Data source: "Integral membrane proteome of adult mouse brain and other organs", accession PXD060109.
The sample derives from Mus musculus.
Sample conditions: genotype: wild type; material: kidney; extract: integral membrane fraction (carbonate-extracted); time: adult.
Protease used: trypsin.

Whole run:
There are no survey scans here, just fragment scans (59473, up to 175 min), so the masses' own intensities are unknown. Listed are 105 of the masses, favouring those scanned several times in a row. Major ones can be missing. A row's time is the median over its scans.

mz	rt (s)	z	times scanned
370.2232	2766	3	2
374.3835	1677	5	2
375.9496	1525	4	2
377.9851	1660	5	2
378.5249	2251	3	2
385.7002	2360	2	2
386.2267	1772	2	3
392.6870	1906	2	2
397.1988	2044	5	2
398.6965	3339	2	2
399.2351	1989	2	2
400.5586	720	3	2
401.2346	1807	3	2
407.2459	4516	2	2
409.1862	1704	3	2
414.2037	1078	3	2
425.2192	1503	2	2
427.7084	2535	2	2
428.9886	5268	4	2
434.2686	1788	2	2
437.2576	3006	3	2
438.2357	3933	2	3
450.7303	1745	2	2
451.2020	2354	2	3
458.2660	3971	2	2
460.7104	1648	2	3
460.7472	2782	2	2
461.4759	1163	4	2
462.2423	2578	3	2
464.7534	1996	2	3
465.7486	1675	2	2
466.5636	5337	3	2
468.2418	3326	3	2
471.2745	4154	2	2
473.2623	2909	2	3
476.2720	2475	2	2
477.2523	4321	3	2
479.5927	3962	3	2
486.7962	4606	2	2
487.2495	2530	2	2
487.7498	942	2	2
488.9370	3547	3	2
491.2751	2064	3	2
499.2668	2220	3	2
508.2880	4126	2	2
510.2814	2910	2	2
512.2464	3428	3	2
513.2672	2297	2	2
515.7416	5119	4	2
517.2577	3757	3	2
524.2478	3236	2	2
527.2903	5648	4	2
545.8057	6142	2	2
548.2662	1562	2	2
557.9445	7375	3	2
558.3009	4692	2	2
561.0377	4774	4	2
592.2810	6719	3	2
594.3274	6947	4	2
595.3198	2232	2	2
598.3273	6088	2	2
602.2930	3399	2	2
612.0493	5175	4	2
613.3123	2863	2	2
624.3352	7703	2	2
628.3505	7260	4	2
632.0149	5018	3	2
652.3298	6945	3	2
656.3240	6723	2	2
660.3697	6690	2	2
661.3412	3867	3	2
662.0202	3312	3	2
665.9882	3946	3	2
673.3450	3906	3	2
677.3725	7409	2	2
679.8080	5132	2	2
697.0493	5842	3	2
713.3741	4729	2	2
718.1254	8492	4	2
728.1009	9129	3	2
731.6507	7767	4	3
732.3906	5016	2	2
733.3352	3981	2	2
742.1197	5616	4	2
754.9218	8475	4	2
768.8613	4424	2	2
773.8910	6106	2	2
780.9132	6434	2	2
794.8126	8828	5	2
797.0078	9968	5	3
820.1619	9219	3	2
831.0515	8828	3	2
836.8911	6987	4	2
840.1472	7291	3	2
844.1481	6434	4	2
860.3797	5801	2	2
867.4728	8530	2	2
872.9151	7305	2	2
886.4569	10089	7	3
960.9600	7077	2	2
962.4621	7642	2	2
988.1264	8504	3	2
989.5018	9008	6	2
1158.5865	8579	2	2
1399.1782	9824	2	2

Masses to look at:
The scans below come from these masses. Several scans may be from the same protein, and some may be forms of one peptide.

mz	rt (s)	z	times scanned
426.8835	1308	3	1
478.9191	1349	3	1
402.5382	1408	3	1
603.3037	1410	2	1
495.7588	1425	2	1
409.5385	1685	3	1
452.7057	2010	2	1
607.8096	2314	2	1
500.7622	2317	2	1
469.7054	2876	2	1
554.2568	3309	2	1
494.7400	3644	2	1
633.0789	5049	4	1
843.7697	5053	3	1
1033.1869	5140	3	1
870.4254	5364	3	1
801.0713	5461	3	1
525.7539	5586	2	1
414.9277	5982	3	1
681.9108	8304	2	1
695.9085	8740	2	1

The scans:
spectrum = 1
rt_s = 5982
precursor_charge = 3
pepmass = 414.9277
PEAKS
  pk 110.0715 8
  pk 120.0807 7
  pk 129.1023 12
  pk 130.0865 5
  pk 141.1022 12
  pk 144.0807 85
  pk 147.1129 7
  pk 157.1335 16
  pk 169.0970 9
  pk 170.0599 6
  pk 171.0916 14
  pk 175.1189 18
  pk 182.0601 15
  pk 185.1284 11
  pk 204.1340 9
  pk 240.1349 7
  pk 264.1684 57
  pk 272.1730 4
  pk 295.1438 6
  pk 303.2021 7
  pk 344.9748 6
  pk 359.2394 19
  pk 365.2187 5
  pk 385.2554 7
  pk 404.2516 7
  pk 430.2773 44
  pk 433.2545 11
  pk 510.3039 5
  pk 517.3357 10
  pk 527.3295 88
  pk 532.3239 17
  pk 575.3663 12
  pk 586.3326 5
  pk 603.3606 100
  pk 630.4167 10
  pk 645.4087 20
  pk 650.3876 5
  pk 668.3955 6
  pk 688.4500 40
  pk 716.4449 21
Candidate peptides:
- RLYLGLPAALR (0.75)
- RIYLGLPAALR (0.25)
These differ only by I and L, which have the same mass.
Source protein: Solute carrier organic anion transporter family member 1A6 (Slco1a6, Q99J94) (or a close relative)
What each peak is, taking the likeliest candidate: 141.1022 = int. PA-CO, 157.1335 = int. AL-CO, 169.0970 = int. PA, 175.1189 = y1+, 185.1284 = int. AL, 240.1349 = int. PAA, 264.1684 = y5++, 359.2394 = y3+, 430.2773 = y4+, 433.2545 = b3+, 510.3039 = y5-NH3+, 527.3295 = y5+, 575.3663 = a5+, 586.3326 = b5-NH3+, 603.3606 = b5+, 688.4500 = a6+, 716.4449 = b6+

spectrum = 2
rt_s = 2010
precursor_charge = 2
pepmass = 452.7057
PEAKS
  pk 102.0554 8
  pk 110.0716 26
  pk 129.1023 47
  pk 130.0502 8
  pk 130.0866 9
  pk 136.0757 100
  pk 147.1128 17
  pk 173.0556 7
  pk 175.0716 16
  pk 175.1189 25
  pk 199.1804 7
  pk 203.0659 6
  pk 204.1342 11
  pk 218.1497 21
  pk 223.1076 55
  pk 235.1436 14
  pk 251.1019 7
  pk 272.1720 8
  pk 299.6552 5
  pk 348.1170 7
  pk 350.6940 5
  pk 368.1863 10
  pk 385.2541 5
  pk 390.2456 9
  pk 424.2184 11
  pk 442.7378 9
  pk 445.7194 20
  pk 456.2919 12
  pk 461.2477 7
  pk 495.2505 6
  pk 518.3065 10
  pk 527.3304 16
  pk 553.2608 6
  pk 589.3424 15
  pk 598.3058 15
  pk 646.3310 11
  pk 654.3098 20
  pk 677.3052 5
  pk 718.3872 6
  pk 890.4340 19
Candidate peptides:
- SYTEGYGK (0.99)
Source protein: Neutral amino acid transporter 9 (Slc38a9, Q8BGD6)
What each peak is: 102.0554 = imm. E, 129.1023 = y1-H2O+, 130.0866 = y1-NH3+, 136.0757 = imm. Y, 147.1128 = y1+, 204.1342 = y2+, 223.1076 = a2+, 251.1019 = b2+, 424.2184 = y4+, 553.2608 = y5+, 654.3098 = y6+

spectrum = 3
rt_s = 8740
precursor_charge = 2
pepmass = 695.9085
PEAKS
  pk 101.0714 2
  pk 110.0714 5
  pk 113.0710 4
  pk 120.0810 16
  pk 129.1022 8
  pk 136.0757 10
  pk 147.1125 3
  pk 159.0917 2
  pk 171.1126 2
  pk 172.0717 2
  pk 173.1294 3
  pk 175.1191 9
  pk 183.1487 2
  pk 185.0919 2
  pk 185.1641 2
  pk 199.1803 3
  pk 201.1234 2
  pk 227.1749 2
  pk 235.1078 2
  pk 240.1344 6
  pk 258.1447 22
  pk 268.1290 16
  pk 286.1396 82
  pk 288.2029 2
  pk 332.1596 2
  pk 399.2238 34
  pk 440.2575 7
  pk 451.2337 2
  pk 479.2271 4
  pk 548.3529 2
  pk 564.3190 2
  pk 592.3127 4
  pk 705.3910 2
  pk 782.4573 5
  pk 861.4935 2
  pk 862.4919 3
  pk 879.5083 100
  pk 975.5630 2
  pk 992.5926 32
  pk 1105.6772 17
Candidate peptides:
- (fo)-GSIILPSFFILR (0.85)
Source protein: Solute carrier organic anion transporter family member 1A6 (Slco1a6, Q99J94)
What each peak is: 120.0810 = imm. F, 173.1294 = int. SI-CO, 175.1191 = y1+, 185.0919 = int. PS, 199.1803 = int. II-CO, 201.1234 = int. SI, 227.1749 = int. II, 235.1078 = int. SF, 258.1447 = a3+, 268.1290 = b3-H2O+, 286.1396 = b3+, 288.2029 = y2+, 332.1596 = int. PSF, 399.2238 = b4+, 440.2575 = y7++, 479.2271 = int. PSFF, 548.3529 = y4+, 592.3127 = int. PSFFI, 782.4573 = y6+, 861.4935 = y7-H2O+, 879.5083 = y7+, 975.5630 = y8-NH3+, 992.5926 = y8+, 1105.6772 = y9+

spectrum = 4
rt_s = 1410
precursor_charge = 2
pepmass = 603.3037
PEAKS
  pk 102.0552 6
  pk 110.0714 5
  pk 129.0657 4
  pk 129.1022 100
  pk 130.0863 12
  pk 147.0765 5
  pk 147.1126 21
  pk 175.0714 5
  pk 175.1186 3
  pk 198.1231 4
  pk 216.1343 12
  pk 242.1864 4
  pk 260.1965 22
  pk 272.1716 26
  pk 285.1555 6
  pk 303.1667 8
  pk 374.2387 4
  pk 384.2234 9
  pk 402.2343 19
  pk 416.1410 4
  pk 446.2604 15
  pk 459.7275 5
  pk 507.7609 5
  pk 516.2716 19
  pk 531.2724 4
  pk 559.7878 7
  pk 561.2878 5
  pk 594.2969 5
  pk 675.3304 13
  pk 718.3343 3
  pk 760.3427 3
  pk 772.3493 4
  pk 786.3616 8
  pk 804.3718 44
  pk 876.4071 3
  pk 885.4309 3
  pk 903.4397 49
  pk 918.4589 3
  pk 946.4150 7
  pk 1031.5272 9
Candidate peptides:
- SSKVENDGELK (0.99)
Source protein: Solute carrier organic anion transporter family member 1A6 (Slco1a6, Q99J94)
What each peak is: 102.0552 = imm. E, 129.1022 = y1-H2O+, 130.0863 = y1-NH3+, 147.0765 = a2+, 147.1126 = y1+, 175.0714 = b2+, 198.1231 = int. SK-H2O, 216.1343 = int. SK, 242.1864 = y2-H2O+, 260.1965 = y2+, 285.1555 = b3-H2O+, 303.1667 = b3+, 374.2387 = a4+, 384.2234 = b4-H2O+, 402.2343 = b4+, 416.1410 = int. ENDG, 446.2604 = y4+, 507.7609 = y9-NH3++, 516.2716 = y9++, 531.2724 = b5+, 559.7878 = y10++, 561.2878 = y5+, 594.2969 = prec-H2O++, 675.3304 = y6+, 760.3427 = b7+, 786.3616 = y7-H2O+, 804.3718 = y7+, 885.4309 = y8-H2O+, 903.4397 = y8+, 946.4150 = b9+, 1031.5272 = y9+

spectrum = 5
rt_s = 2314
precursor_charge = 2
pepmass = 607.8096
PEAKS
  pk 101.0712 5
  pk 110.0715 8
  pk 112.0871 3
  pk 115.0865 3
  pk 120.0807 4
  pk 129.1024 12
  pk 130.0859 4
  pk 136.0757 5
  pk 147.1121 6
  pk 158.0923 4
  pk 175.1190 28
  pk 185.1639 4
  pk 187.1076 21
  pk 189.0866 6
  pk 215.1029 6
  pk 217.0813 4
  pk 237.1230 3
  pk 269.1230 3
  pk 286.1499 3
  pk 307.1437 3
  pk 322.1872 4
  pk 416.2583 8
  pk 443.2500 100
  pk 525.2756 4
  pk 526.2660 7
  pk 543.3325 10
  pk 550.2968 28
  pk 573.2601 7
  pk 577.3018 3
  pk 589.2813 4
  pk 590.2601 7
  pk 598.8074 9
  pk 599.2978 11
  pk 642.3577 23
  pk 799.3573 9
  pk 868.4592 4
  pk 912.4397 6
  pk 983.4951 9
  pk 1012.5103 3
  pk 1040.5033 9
Candidate peptides:
- DVDSRPEIQR (0.99)
Source protein: CKLF-like MARVEL transmembrane domain-containing protein 4 (Cmtm4, Q8CJ61)
What each peak is: 101.0712 = imm. Q, 112.0871 = imm. R-NH3, 158.0923 = y1-NH3+, 175.1190 = y1+, 187.1076 = a2+, 215.1029 = b2+, 286.1499 = y2-NH3+, 416.2583 = y3+, 443.2500 = y7++, 550.2968 = y9++, 573.2601 = b5+, 598.8074 = prec-H2O++, 599.2978 = prec-NH3++, 642.3577 = y5+, 799.3573 = b7+, 868.4592 = y7-NH3+, 912.4397 = b8+, 983.4951 = y8-NH3+, 1012.5103 = a9+, 1040.5033 = b9+

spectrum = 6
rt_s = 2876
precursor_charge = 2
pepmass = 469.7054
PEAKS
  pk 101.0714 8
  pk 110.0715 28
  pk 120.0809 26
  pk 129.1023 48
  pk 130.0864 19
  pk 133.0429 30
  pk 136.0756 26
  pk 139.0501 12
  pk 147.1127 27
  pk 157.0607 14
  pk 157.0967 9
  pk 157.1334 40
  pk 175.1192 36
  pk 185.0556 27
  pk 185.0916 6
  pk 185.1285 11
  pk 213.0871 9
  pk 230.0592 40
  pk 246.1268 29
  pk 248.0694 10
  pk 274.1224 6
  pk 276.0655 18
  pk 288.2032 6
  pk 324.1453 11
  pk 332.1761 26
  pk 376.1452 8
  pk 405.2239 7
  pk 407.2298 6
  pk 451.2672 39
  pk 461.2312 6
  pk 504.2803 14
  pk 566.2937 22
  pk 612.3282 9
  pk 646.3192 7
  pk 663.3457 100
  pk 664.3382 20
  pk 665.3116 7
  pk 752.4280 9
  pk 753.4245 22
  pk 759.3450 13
Candidate peptides:
- C(cam)DPDYLR (0.99)
Source protein: CKLF-like MARVEL transmembrane domain-containing protein 4 (Cmtm4, Q8CJ61)
What each peak is: 133.0429 = a1+, 136.0756 = imm. Y, 175.1192 = y1+, 248.0694 = a2+, 276.0655 = b2+, 288.2032 = y2+, 332.1761 = y5++, 451.2672 = y3+, 566.2937 = y4+, 646.3192 = y5-NH3+, 663.3457 = y5+

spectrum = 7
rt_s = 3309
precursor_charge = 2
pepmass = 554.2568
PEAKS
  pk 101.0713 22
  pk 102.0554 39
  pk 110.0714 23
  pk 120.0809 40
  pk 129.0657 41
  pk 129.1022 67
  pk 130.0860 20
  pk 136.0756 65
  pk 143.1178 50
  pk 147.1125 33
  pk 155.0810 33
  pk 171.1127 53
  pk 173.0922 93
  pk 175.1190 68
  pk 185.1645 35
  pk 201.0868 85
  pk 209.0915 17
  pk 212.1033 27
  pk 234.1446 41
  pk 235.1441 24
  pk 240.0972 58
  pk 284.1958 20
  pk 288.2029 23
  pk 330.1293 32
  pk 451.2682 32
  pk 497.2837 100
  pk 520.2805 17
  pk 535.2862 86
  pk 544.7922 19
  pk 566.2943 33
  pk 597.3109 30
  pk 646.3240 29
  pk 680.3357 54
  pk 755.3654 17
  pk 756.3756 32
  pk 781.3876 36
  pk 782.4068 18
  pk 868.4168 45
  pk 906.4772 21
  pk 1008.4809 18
Candidate peptides:
- (pyro)-QQSTNDYIR (0.99)
Source protein: CKLF-like MARVEL transmembrane domain-containing protein 4 (Cmtm4, Q8CJ61)
What each peak is: 101.0713 = imm. Q, 136.0756 = imm. Y, 175.1190 = y1+, 212.1033 = a2+, 240.0972 = b2+, 288.2029 = y2+, 451.2682 = y3+, 566.2943 = y4+, 680.3357 = y5+, 781.3876 = y6+, 868.4168 = y7+

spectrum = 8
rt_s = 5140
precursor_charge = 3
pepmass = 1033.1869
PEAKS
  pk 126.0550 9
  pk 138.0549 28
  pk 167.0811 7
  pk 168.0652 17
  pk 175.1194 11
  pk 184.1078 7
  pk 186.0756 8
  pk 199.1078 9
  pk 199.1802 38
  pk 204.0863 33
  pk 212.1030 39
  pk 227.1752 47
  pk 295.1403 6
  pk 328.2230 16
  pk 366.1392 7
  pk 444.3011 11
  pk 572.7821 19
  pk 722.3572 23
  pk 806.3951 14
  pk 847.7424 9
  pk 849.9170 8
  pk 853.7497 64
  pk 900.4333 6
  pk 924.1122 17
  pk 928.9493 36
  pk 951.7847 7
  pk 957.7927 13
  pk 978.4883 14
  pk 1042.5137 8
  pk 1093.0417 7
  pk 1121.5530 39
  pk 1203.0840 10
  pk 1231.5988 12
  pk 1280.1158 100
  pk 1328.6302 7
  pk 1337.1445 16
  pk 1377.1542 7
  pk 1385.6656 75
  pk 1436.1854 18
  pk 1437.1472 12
Candidate peptides:
- LLTPNPGYGTQVGTSPAPTTPTEEEDLRR (0.99)
Source protein: Mucolipin-1 (Mcoln1, Q99J21)
What each peak is: 175.1194 = y1+, 184.1078 = int. PN-CO, 199.1078 = int. TP, 199.1802 = a2+, 212.1030 = int. PN, 227.1752 = b2+, 328.2230 = b3+, 444.3011 = y3+, 572.7821 = y9++, 722.3572 = y12++, 806.3951 = y14++, 849.9170 = y15++, 900.4333 = y16++, 924.1122 = y26+++, 928.9493 = y17++, 957.7927 = y27+++, 978.4883 = y18++, 1042.5137 = y19++, 1093.0417 = y20++, 1121.5530 = y21++, 1203.0840 = y22++, 1231.5988 = y23++, 1280.1158 = y24++, 1328.6302 = y11-H2O+, 1337.1445 = y25++, 1377.1542 = y26-NH3++, 1385.6656 = y26++, 1436.1854 = y27++

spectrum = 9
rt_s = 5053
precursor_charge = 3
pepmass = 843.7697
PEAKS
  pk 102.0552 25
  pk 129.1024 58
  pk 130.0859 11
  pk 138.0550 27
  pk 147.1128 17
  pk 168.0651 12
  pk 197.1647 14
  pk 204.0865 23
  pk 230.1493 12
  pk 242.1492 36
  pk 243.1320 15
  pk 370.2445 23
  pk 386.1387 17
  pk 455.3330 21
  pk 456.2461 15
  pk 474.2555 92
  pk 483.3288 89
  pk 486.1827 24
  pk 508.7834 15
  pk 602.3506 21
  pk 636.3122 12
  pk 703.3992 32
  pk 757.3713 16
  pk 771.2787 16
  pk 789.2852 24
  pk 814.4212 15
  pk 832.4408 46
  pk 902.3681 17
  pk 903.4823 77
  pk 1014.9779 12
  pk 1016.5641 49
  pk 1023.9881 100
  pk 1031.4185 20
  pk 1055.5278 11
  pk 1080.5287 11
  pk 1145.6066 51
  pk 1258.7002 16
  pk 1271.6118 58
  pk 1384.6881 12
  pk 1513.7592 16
Candidate peptides:
- KLQIPGDTDSSEIELAETKPTEK (0.99)
Source protein: Solute carrier organic anion transporter family member 1A6 (Slco1a6, Q99J94)
What each peak is: 102.0552 = imm. E, 129.1024 = y1-H2O+, 130.0859 = y1-NH3+, 147.1128 = y1+, 230.1493 = int. TK, 242.1492 = int. LQ, 243.1320 = int. EI, 370.2445 = b3+, 455.3330 = a4+, 456.2461 = y4-H2O+, 474.2555 = y4+, 483.3288 = b4+, 486.1827 = int. PGDTD, 508.7834 = y9++, 602.3506 = y5+, 636.3122 = b12++, 703.3992 = y6+, 757.3713 = b14++, 814.4212 = y7-H2O+, 832.4408 = y7+, 903.4823 = y8+, 1014.9779 = y19-H2O++, 1016.5641 = y9+, 1023.9881 = y19++, 1055.5278 = b10+, 1080.5287 = y20++, 1145.6066 = y10+, 1258.7002 = y11+, 1271.6118 = b12+, 1384.6881 = b13+

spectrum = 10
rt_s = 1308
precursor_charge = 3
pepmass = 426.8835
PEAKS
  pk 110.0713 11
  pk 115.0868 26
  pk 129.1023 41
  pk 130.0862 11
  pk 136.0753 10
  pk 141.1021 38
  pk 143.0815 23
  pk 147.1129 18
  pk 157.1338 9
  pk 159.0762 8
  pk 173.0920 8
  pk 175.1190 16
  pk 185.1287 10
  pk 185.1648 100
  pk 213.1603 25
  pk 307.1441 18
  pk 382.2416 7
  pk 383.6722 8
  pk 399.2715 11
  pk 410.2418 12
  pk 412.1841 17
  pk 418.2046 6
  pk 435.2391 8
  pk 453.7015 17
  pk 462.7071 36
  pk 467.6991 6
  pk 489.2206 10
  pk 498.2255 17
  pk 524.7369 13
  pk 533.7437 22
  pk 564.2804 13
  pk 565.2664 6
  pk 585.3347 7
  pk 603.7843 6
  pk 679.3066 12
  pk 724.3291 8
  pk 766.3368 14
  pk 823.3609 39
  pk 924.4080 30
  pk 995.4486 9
Candidate peptides:
- VIAATGSDEKC(cam)K (0.99)
Source protein: Quinone oxidoreductase-like protein 2 (Cryzl2, Q3UNZ8)
What each peak is: 115.0868 = int. AA-CO, 129.1023 = y1-H2O+, 130.0862 = y1-NH3+, 143.0815 = int. AA, 147.1129 = y1+, 157.1338 = int. IA-CO, 159.0762 = int. TG, 173.0920 = int. AT, 185.1287 = int. IA, 185.1648 = a2+, 213.1603 = b2+, 307.1441 = y2+, 383.6722 = y6++, 412.1841 = y7++, 435.2391 = y3+, 453.7015 = y8-H2O++, 462.7071 = y8++, 489.2206 = y9-H2O++, 498.2255 = y9++, 524.7369 = y10-H2O++, 533.7437 = y10++, 564.2804 = y4+, 679.3066 = y5+, 766.3368 = y6+, 823.3609 = y7+, 924.4080 = y8+, 995.4486 = y9+

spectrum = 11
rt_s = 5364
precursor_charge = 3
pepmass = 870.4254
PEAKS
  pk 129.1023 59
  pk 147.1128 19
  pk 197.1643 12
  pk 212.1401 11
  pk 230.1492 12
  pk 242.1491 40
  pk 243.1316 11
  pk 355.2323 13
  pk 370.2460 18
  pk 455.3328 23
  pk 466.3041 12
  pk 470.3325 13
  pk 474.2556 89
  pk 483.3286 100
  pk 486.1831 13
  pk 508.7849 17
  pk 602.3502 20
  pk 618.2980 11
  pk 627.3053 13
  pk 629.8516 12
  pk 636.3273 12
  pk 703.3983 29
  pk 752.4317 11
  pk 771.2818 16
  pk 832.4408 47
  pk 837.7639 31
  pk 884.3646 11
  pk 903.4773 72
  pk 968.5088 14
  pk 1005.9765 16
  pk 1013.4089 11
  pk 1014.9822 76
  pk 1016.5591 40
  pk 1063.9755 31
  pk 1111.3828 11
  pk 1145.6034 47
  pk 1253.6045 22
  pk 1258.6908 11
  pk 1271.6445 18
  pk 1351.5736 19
Against scan 9, the neutral mass is about 79.97 Da heavier. The peaks in common include scan 9's y5+, y6+, y7+, y8+, y9+, y9++, y10+ and y11+. Shifted by that mass, divided by the ion's charge: that scan's b12+ to 1351.5736, y19++ to 1063.9755.
Candidate peptides:
- KLQIPGDTDS(ph)SEIELAETKPTEK (0.70)
- KLQIPGDTDSS(ph)EIELAETKPTEK (0.30)
The doubt is over which residue is modified.
Source protein: Solute carrier organic anion transporter family member 1A6 (Slco1a6, Q99J94)
What each peak is, taking the likeliest candidate: 129.1023 = y1-H2O+, 147.1128 = y1+, 212.1401 = int. TK-H2O, 230.1492 = int. TK, 242.1491 = int. LQ, 243.1316 = int. EI, 355.2323 = int. LQI, 370.2460 = b3+, 455.3328 = a4+, 466.3041 = b4-NH3+, 474.2556 = y4+, 483.3286 = b4+, 486.1831 = int. PGDTD, 508.7849 = y9++, 602.3502 = y5+, 627.3053 = b12-H3PO4++, 629.8516 = y11++, 703.3983 = y6+, 752.4317 = b7+, 832.4408 = y7+, 837.7639 = prec-H3PO4+++, 903.4773 = y8+, 968.5088 = b9+, 1014.9822 = y19-H3PO4++, 1016.5591 = y9+, 1063.9755 = y19++, 1145.6034 = y10+, 1253.6045 = b12-H3PO4+, 1258.6908 = y11+, 1351.5736 = b12+

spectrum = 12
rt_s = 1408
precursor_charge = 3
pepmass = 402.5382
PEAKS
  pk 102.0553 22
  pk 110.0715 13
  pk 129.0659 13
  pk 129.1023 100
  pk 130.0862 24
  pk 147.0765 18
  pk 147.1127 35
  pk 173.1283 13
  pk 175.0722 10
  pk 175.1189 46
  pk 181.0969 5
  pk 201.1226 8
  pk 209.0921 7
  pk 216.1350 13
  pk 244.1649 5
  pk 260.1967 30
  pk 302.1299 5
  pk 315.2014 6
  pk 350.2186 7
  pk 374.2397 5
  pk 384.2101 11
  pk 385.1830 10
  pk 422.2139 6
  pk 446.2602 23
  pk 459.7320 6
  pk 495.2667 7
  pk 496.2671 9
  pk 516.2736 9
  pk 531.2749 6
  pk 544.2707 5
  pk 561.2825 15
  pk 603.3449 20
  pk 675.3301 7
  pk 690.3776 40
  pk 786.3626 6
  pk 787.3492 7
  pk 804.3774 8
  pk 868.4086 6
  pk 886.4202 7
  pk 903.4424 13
Same neutral mass as scan 4, in a different charge state and at about the same time. Recurring here: that scan's y1+, y2+, y4+, y5+, y6+, y7+, y8+ and y9++.
Candidate peptides:
- SSKVENDGELK (0.99)
Source protein: Solute carrier organic anion transporter family member 1A6 (Slco1a6, Q99J94)
What each peak is: 102.0553 = imm. E, 129.1023 = y1-H2O+, 130.0862 = y1-NH3+, 147.0765 = a2+, 147.1127 = y1+, 175.0722 = b2+, 260.1967 = y2+, 315.2014 = int. SKV, 446.2602 = y4+, 516.2736 = y9++, 531.2749 = b5+, 544.2707 = y5-NH3+, 561.2825 = y5+, 675.3301 = y6+, 786.3626 = y7-H2O+, 787.3492 = y7-NH3+, 804.3774 = y7+, 886.4202 = y8-NH3+, 903.4424 = y8+

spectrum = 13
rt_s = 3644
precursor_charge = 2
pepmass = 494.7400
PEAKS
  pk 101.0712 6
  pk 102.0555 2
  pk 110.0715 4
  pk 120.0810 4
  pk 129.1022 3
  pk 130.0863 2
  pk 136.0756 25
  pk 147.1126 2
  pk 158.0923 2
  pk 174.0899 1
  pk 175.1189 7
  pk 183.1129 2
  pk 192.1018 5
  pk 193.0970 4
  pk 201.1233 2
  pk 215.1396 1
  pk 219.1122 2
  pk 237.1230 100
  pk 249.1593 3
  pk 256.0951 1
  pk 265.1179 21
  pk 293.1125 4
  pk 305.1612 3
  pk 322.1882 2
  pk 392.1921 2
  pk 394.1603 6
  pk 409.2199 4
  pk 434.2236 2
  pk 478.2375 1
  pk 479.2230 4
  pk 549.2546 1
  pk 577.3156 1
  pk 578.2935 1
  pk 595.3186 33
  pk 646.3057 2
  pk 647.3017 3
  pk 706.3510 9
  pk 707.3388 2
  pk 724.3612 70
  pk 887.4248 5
Candidate peptides:
- TYEVSSFR (0.99)
Source protein: Solute carrier organic anion transporter family member 1A6 (Slco1a6, Q99J94)
What each peak is: 102.0555 = imm. E, 120.0810 = imm. F, 136.0756 = imm. Y, 158.0923 = y1-NH3+, 175.1189 = y1+, 237.1230 = a2+, 265.1179 = b2+, 293.1125 = int. YE, 305.1612 = y2-NH3+, 322.1882 = y2+, 392.1921 = y3-NH3+, 394.1603 = b3+, 409.2199 = y3+, 478.2375 = y4-H2O+, 479.2230 = y4-NH3+, 578.2935 = y5-NH3+, 595.3186 = y5+, 706.3510 = y6-H2O+, 707.3388 = y6-NH3+, 724.3612 = y6+, 887.4248 = y7+

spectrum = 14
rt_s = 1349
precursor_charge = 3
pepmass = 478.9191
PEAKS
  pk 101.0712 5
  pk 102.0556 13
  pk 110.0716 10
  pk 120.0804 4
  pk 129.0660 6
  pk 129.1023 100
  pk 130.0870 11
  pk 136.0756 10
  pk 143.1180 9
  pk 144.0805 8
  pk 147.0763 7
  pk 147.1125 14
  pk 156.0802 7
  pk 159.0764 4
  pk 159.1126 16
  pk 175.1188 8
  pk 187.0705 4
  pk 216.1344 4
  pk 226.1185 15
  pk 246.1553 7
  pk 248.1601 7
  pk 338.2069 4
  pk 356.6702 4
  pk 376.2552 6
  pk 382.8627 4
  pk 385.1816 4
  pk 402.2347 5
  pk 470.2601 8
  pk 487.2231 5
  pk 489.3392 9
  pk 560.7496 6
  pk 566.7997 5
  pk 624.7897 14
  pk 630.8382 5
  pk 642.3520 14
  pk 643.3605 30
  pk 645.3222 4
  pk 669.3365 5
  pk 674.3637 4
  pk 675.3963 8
Against scan 4, this peptide measures about 229.14 Da heavier. The peaks in common include scan 4's b4+ and y1+. Moved by the same mass, divided by the ion's charge: that scan's y2+ to 489.3392 (y4+ here), y4+ to 675.3963 (y6+ here), y9++ to 630.8382 (y11++ here), y10++ to 674.3637 (y12++ here).
Candidate peptides:
- SSKVENDGELKTK (0.99)
Source protein: Solute carrier organic anion transporter family member 1A6 (Slco1a6, Q99J94)
What each peak is: 102.0556 = imm. E, 129.1023 = y1-H2O+, 130.0870 = y1-NH3+, 147.0763 = a2+, 147.1125 = y1+, 248.1601 = y2+, 338.2069 = y6++, 376.2552 = y3+, 402.2347 = b4+, 489.3392 = y4+, 566.7997 = y10++, 630.8382 = y11++, 645.3222 = b6+, 674.3637 = y12++, 675.3963 = y6+

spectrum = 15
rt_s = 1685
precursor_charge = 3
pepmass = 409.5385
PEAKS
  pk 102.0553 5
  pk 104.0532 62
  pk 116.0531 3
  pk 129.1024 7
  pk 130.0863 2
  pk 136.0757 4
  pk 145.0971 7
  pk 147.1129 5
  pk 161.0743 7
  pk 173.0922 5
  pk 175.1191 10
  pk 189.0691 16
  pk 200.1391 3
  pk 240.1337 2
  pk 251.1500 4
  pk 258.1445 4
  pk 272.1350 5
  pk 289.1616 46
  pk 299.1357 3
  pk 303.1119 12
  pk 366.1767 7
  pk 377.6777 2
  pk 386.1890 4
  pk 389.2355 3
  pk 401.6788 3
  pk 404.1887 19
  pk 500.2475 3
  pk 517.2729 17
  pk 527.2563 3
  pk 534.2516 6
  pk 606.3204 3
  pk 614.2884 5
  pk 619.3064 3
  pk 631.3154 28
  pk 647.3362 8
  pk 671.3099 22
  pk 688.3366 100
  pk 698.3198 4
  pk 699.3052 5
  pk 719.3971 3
Candidate peptides:
- LHDIETENQK (0.90)
Source protein: Protein CASP (Cux1, P70403)
What each peak is: 102.0553 = imm. E, 129.1024 = y1-H2O+, 130.0863 = y1-NH3+, 147.1129 = y1+, 240.1337 = b4++, 251.1500 = b2+, 258.1445 = y2-NH3+, 366.1767 = b3+, 500.2475 = y4-H2O+, 619.3064 = y5+

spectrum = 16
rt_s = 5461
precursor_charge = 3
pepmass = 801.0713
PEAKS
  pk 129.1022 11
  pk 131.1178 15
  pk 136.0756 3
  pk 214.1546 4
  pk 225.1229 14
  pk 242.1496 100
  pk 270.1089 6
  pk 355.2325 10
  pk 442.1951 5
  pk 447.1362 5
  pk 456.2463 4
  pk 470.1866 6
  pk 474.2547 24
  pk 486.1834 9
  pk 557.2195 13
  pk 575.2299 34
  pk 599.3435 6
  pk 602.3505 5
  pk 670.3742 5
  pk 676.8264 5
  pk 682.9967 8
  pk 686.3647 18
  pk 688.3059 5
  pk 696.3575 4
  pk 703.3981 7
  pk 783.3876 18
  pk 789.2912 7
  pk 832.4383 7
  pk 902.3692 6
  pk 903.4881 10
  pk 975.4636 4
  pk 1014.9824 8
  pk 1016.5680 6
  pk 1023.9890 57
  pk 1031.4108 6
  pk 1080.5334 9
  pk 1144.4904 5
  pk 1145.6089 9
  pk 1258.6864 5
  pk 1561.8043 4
Compared with scan 9, this peptide measures about 128.10 Da lighter. The peaks in common include scan 9's y6+, y7+, y8+, y9+, y10+, y11+, y19++ and y20++. Shifted by that mass: that scan's b3+ to 242.1496 (b2+ here), b4+ to 355.2325 (b3+ here).
Candidate peptides:
- LQIPGDTDSSEIELAETKPTEK (0.99)
Source protein: Solute carrier organic anion transporter family member 1A6 (Slco1a6, Q99J94)
What each peak is: 129.1022 = y1-H2O+, 214.1546 = a2+, 225.1229 = b2-NH3+, 242.1496 = b2+, 270.1089 = int. PGD, 355.2325 = b3+, 456.2463 = y4-H2O+, 474.2547 = y4+, 486.1834 = int. PGDTD, 602.3505 = y5+, 682.9967 = y19+++, 686.3647 = y6-NH3+, 703.3981 = y6+, 832.4383 = y7+, 903.4881 = y8+, 975.4636 = y18++, 1014.9824 = y19-H2O++, 1016.5680 = y9+, 1023.9890 = y19++, 1080.5334 = y20++, 1145.6089 = y10+, 1258.6864 = y11+, 1561.8043 = y14+

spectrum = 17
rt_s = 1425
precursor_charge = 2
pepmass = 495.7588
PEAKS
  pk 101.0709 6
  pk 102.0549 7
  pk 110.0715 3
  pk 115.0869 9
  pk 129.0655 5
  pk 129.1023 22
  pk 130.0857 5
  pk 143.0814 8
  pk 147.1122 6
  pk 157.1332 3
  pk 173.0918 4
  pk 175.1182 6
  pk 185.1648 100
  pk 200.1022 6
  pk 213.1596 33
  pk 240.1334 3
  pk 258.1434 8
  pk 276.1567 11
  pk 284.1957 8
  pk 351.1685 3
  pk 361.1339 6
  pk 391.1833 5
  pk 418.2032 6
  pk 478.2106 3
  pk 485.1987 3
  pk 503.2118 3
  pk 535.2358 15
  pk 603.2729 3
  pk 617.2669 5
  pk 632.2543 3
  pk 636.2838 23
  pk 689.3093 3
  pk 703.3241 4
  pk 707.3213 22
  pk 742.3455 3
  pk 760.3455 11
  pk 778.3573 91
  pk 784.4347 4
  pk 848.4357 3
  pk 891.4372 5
Relative to scan 10, this peptide measures about 288.13 Da lighter. The peaks in common include scan 10's b2+ and y1+. Shifted by that mass: scan 10's y4+ to 276.1567 (y2+ here), y5+ to 391.1833 (y3+ here), y6+ to 478.2106 (y4+ here), y7+ to 535.2358 (y5+ here), y8+ to 636.2838 (y6+ here).
Candidate peptides:
- VIAATGSDEK (0.99)
Source protein: Quinone oxidoreductase-like protein 2 (Cryzl2, Q3UNZ8)
What each peak is: 102.0549 = imm. E, 115.0869 = int. AA-CO, 129.1023 = y1-H2O+, 130.0857 = y1-NH3+, 143.0814 = int. AA, 147.1122 = y1+, 173.0918 = int. AT, 185.1648 = a2+, 213.1596 = b2+, 258.1434 = y2-H2O+, 276.1567 = y2+, 284.1957 = b3+, 361.1339 = int. TGSD, 391.1833 = y3+, 478.2106 = y4+, 535.2358 = y5+, 636.2838 = y6+, 689.3093 = y7-H2O+, 707.3213 = y7+, 760.3455 = y8-H2O+, 778.3573 = y8+, 891.4372 = y9+

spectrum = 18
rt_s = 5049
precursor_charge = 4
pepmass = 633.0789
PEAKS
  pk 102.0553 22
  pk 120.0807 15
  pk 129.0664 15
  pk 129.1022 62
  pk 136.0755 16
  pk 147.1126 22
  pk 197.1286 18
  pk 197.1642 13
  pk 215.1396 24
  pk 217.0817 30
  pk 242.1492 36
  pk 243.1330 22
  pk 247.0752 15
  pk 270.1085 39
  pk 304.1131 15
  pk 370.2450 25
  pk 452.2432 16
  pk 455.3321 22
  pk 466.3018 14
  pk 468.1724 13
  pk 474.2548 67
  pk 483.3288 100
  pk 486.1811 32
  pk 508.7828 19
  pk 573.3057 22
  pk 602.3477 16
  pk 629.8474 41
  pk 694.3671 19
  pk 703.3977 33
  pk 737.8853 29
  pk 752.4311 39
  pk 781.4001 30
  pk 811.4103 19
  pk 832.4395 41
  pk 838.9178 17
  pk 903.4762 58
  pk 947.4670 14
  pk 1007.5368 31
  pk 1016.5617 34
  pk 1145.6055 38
Same neutral mass as scan 9, at another charge and at about the same time. Recurring here: scan 9's y4+, y5+, y6+, y7+, y8+, y9+, y9++ and y10+.
Candidate peptides:
- KLQIPGDTDSSEIELAETKPTEK (0.99)
Source protein: Solute carrier organic anion transporter family member 1A6 (Slco1a6, Q99J94)
What each peak is: 102.0553 = imm. E, 129.1022 = y1-H2O+, 147.1126 = y1+, 215.1396 = int. EI-CO, 217.0817 = int. DT, 242.1492 = int. LQ, 243.1330 = int. EI, 270.1085 = int. PGD, 304.1131 = int. TDS, 370.2450 = b3+, 452.2432 = y8++, 455.3321 = a4+, 466.3018 = b4-NH3+, 474.2548 = y4+, 483.3288 = b4+, 486.1811 = int. PGDTD, 508.7828 = y9++, 573.3057 = y10++, 602.3477 = y5+, 629.8474 = y11++, 694.3671 = y12++, 703.3977 = y6+, 737.8853 = y13++, 752.4311 = b7+, 781.4001 = y14++, 832.4395 = y7+, 838.9178 = y15++, 903.4762 = y8+, 1016.5617 = y9+, 1145.6055 = y10+

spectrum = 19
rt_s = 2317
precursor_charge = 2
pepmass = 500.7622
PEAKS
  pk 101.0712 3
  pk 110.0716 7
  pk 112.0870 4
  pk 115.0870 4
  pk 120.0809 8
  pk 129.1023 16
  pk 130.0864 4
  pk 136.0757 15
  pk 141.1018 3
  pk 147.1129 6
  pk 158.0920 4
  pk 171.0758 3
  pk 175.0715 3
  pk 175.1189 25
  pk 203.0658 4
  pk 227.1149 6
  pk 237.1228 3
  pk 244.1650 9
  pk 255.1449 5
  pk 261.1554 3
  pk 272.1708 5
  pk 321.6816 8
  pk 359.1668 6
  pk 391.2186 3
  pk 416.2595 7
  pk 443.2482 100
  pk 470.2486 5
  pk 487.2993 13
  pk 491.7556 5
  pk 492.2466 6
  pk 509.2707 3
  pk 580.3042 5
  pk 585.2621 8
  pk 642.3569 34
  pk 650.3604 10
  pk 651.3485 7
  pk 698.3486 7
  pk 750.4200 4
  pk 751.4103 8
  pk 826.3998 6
Relative to scan 5, the neutral mass is about 214.09 Da lighter. The peaks in common include that scan's y1+, y3+, y5+ and y7++. Moved by the same mass: that scan's b5+ to 359.1668 (b3+ here), b7+ to 585.2621 (b5+ here), b8+ to 698.3486 (b6+ here), b9+ to 826.3998 (b7+ here).
Candidate peptides:
- DSRPEIQR (0.98)
Source protein: CKLF-like MARVEL transmembrane domain-containing protein 4 (Cmtm4, Q8CJ61)
What each peak is: 101.0712 = imm. Q, 112.0870 = imm. R-NH3, 158.0920 = y1-NH3+, 175.0715 = a2+, 175.1189 = y1+, 203.0658 = b2+, 321.6816 = y5++, 359.1668 = b3+, 391.2186 = y6-NH3++, 416.2595 = y3+, 443.2482 = y7++, 491.7556 = prec-H2O++, 492.2466 = prec-NH3++, 585.2621 = b5+, 642.3569 = y5+, 698.3486 = b6+, 826.3998 = b7+

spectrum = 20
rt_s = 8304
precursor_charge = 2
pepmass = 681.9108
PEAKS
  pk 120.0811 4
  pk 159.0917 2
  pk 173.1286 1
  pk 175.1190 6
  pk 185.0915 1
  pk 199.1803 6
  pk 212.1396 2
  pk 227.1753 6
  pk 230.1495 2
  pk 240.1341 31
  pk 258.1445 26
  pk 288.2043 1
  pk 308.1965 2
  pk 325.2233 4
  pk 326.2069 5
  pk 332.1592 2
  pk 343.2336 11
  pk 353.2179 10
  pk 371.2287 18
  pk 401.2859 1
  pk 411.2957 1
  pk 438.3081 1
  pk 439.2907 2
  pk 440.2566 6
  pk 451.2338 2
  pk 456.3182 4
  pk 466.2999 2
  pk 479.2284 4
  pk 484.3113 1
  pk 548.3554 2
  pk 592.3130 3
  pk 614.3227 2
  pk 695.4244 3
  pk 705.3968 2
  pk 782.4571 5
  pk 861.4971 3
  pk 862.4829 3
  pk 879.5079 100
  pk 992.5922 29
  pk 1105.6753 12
Relative to scan 3, this peptide measures about 28.00 Da lighter. The peaks in common include scan 3's y1+, y2+, y4+, y6+, y7+, y7++, y8+ and y9+. Moved by the same mass: scan 3's b3+ to 258.1445, b4+ to 371.2287.
Candidate peptides:
- GSIILPSFFILR (0.99)
Source protein: Solute carrier organic anion transporter family member 1A6 (Slco1a6, Q99J94)
What each peak is: 120.0811 = imm. F, 175.1190 = y1+, 185.0915 = int. PS, 199.1803 = int. II-CO, 227.1753 = int. II, 230.1495 = a3+, 240.1341 = b3-H2O+, 258.1445 = b3+, 288.2043 = y2+, 332.1592 = int. PSF, 343.2336 = a4+, 353.2179 = b4-H2O+, 371.2287 = b4+, 401.2859 = y3+, 440.2566 = y7++, 456.3182 = a5+, 466.2999 = b5-H2O+, 479.2284 = int. PSFF, 484.3113 = b5+, 548.3554 = y4+, 592.3130 = int. PSFFI, 695.4244 = y5+, 705.3968 = int. PSFFIL, 782.4571 = y6+, 861.4971 = y7-H2O+, 862.4829 = y7-NH3+, 879.5079 = y7+, 992.5922 = y8+, 1105.6753 = y9+

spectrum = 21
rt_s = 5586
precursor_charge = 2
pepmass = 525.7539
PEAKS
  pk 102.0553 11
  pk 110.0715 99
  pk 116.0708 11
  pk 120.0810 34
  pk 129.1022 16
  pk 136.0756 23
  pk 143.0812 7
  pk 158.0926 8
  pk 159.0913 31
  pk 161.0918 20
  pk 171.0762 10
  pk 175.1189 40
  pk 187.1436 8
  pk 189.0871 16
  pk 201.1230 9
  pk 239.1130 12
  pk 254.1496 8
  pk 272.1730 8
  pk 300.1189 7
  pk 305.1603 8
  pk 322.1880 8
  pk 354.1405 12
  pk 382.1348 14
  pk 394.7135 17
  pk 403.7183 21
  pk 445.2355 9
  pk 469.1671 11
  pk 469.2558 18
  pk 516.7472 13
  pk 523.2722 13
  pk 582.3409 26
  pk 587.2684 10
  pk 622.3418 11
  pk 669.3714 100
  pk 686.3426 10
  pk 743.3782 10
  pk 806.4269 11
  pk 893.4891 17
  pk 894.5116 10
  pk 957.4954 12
Candidate peptides:
- (fo)-DTHSLFFR (0.85)
Source protein: Dolichyl-diphosphooligosaccharide--protein glycosyltransferase 48 kDa subunit (Ddost, O54734)
What each peak is: 110.0715 = imm. H, 120.0810 = imm. F, 158.0926 = y1-NH3+, 175.1189 = y1+, 201.1230 = int. SL, 239.1130 = int. TH, 305.1603 = y2-NH3+, 322.1880 = y2+, 354.1405 = a3+, 382.1348 = b3+, 394.7135 = y6-H2O++, 403.7183 = y6++, 445.2355 = y7-H2O++, 469.1671 = b4+, 469.2558 = y3+, 516.7472 = prec-H2O++, 582.3409 = y4+, 669.3714 = y5+, 806.4269 = y6+

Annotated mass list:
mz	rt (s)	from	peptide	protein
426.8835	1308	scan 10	VIAATGSDEKC(cam)K	Cryzl2
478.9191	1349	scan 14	SSKVENDGELKTK	Slco1a6
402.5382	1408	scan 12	SSKVENDGELK	Slco1a6
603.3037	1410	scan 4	SSKVENDGELK	Slco1a6
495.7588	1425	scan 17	VIAATGSDEK	Cryzl2
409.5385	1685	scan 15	LHDIETENQK	Cux1
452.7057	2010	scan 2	SYTEGYGK	Slc38a9
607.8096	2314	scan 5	DVDSRPEIQR	Cmtm4
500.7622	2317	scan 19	DSRPEIQR	Cmtm4
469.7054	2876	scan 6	C(cam)DPDYLR	Cmtm4
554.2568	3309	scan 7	(pyro)-QQSTNDYIR	Cmtm4
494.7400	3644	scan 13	TYEVSSFR	Slco1a6
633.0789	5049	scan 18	KLQIPGDTDSSEIELAETKPTEK	Slco1a6
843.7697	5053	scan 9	KLQIPGDTDSSEIELAETKPTEK	Slco1a6
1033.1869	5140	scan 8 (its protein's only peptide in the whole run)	LLTPNPGYGTQVGTSPAPTTPTEEEDLRR	Mcoln1 (rests on one peptide)
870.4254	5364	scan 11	KLQIPGDTDS(ph)SEIELAETKPTEK (site uncertain)	Slco1a6
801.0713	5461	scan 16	LQIPGDTDSSEIELAETKPTEK	Slco1a6
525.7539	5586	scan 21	(fo)-DTHSLFFR	Ddost
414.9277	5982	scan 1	RLYLGLPAALR (I or L uncertain)	Slco1a6 (or a close relative)
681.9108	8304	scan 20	GSIILPSFFILR	Slco1a6
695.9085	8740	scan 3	(fo)-GSIILPSFFILR	Slco1a6

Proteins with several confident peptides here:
- Scans 1, 3, 4, 9, 11, 12, 13, 14, 16, 18 and 20: 7 peptides of Solute carrier organic anion transporter family member 1A6 (Slco1a6, Q99J94). These scans cover residues 591-621, 625-647 and 657-669 of its 670 residues. 1 of the peptides could also come from a close relative.
- Scans 5, 6, 7 and 19: 4 peptides of CKLF-like MARVEL transmembrane domain-containing protein 4 (Cmtm4, Q8CJ61). These scans cover residues 45-51, 181-189 and 196-205 of its 208 residues.
- Scans 10 and 17: 2 peptides of Quinone oxidoreductase-like protein 2 (Cryzl2, Q3UNZ8). These scans cover residues 192-203 of its 350 residues.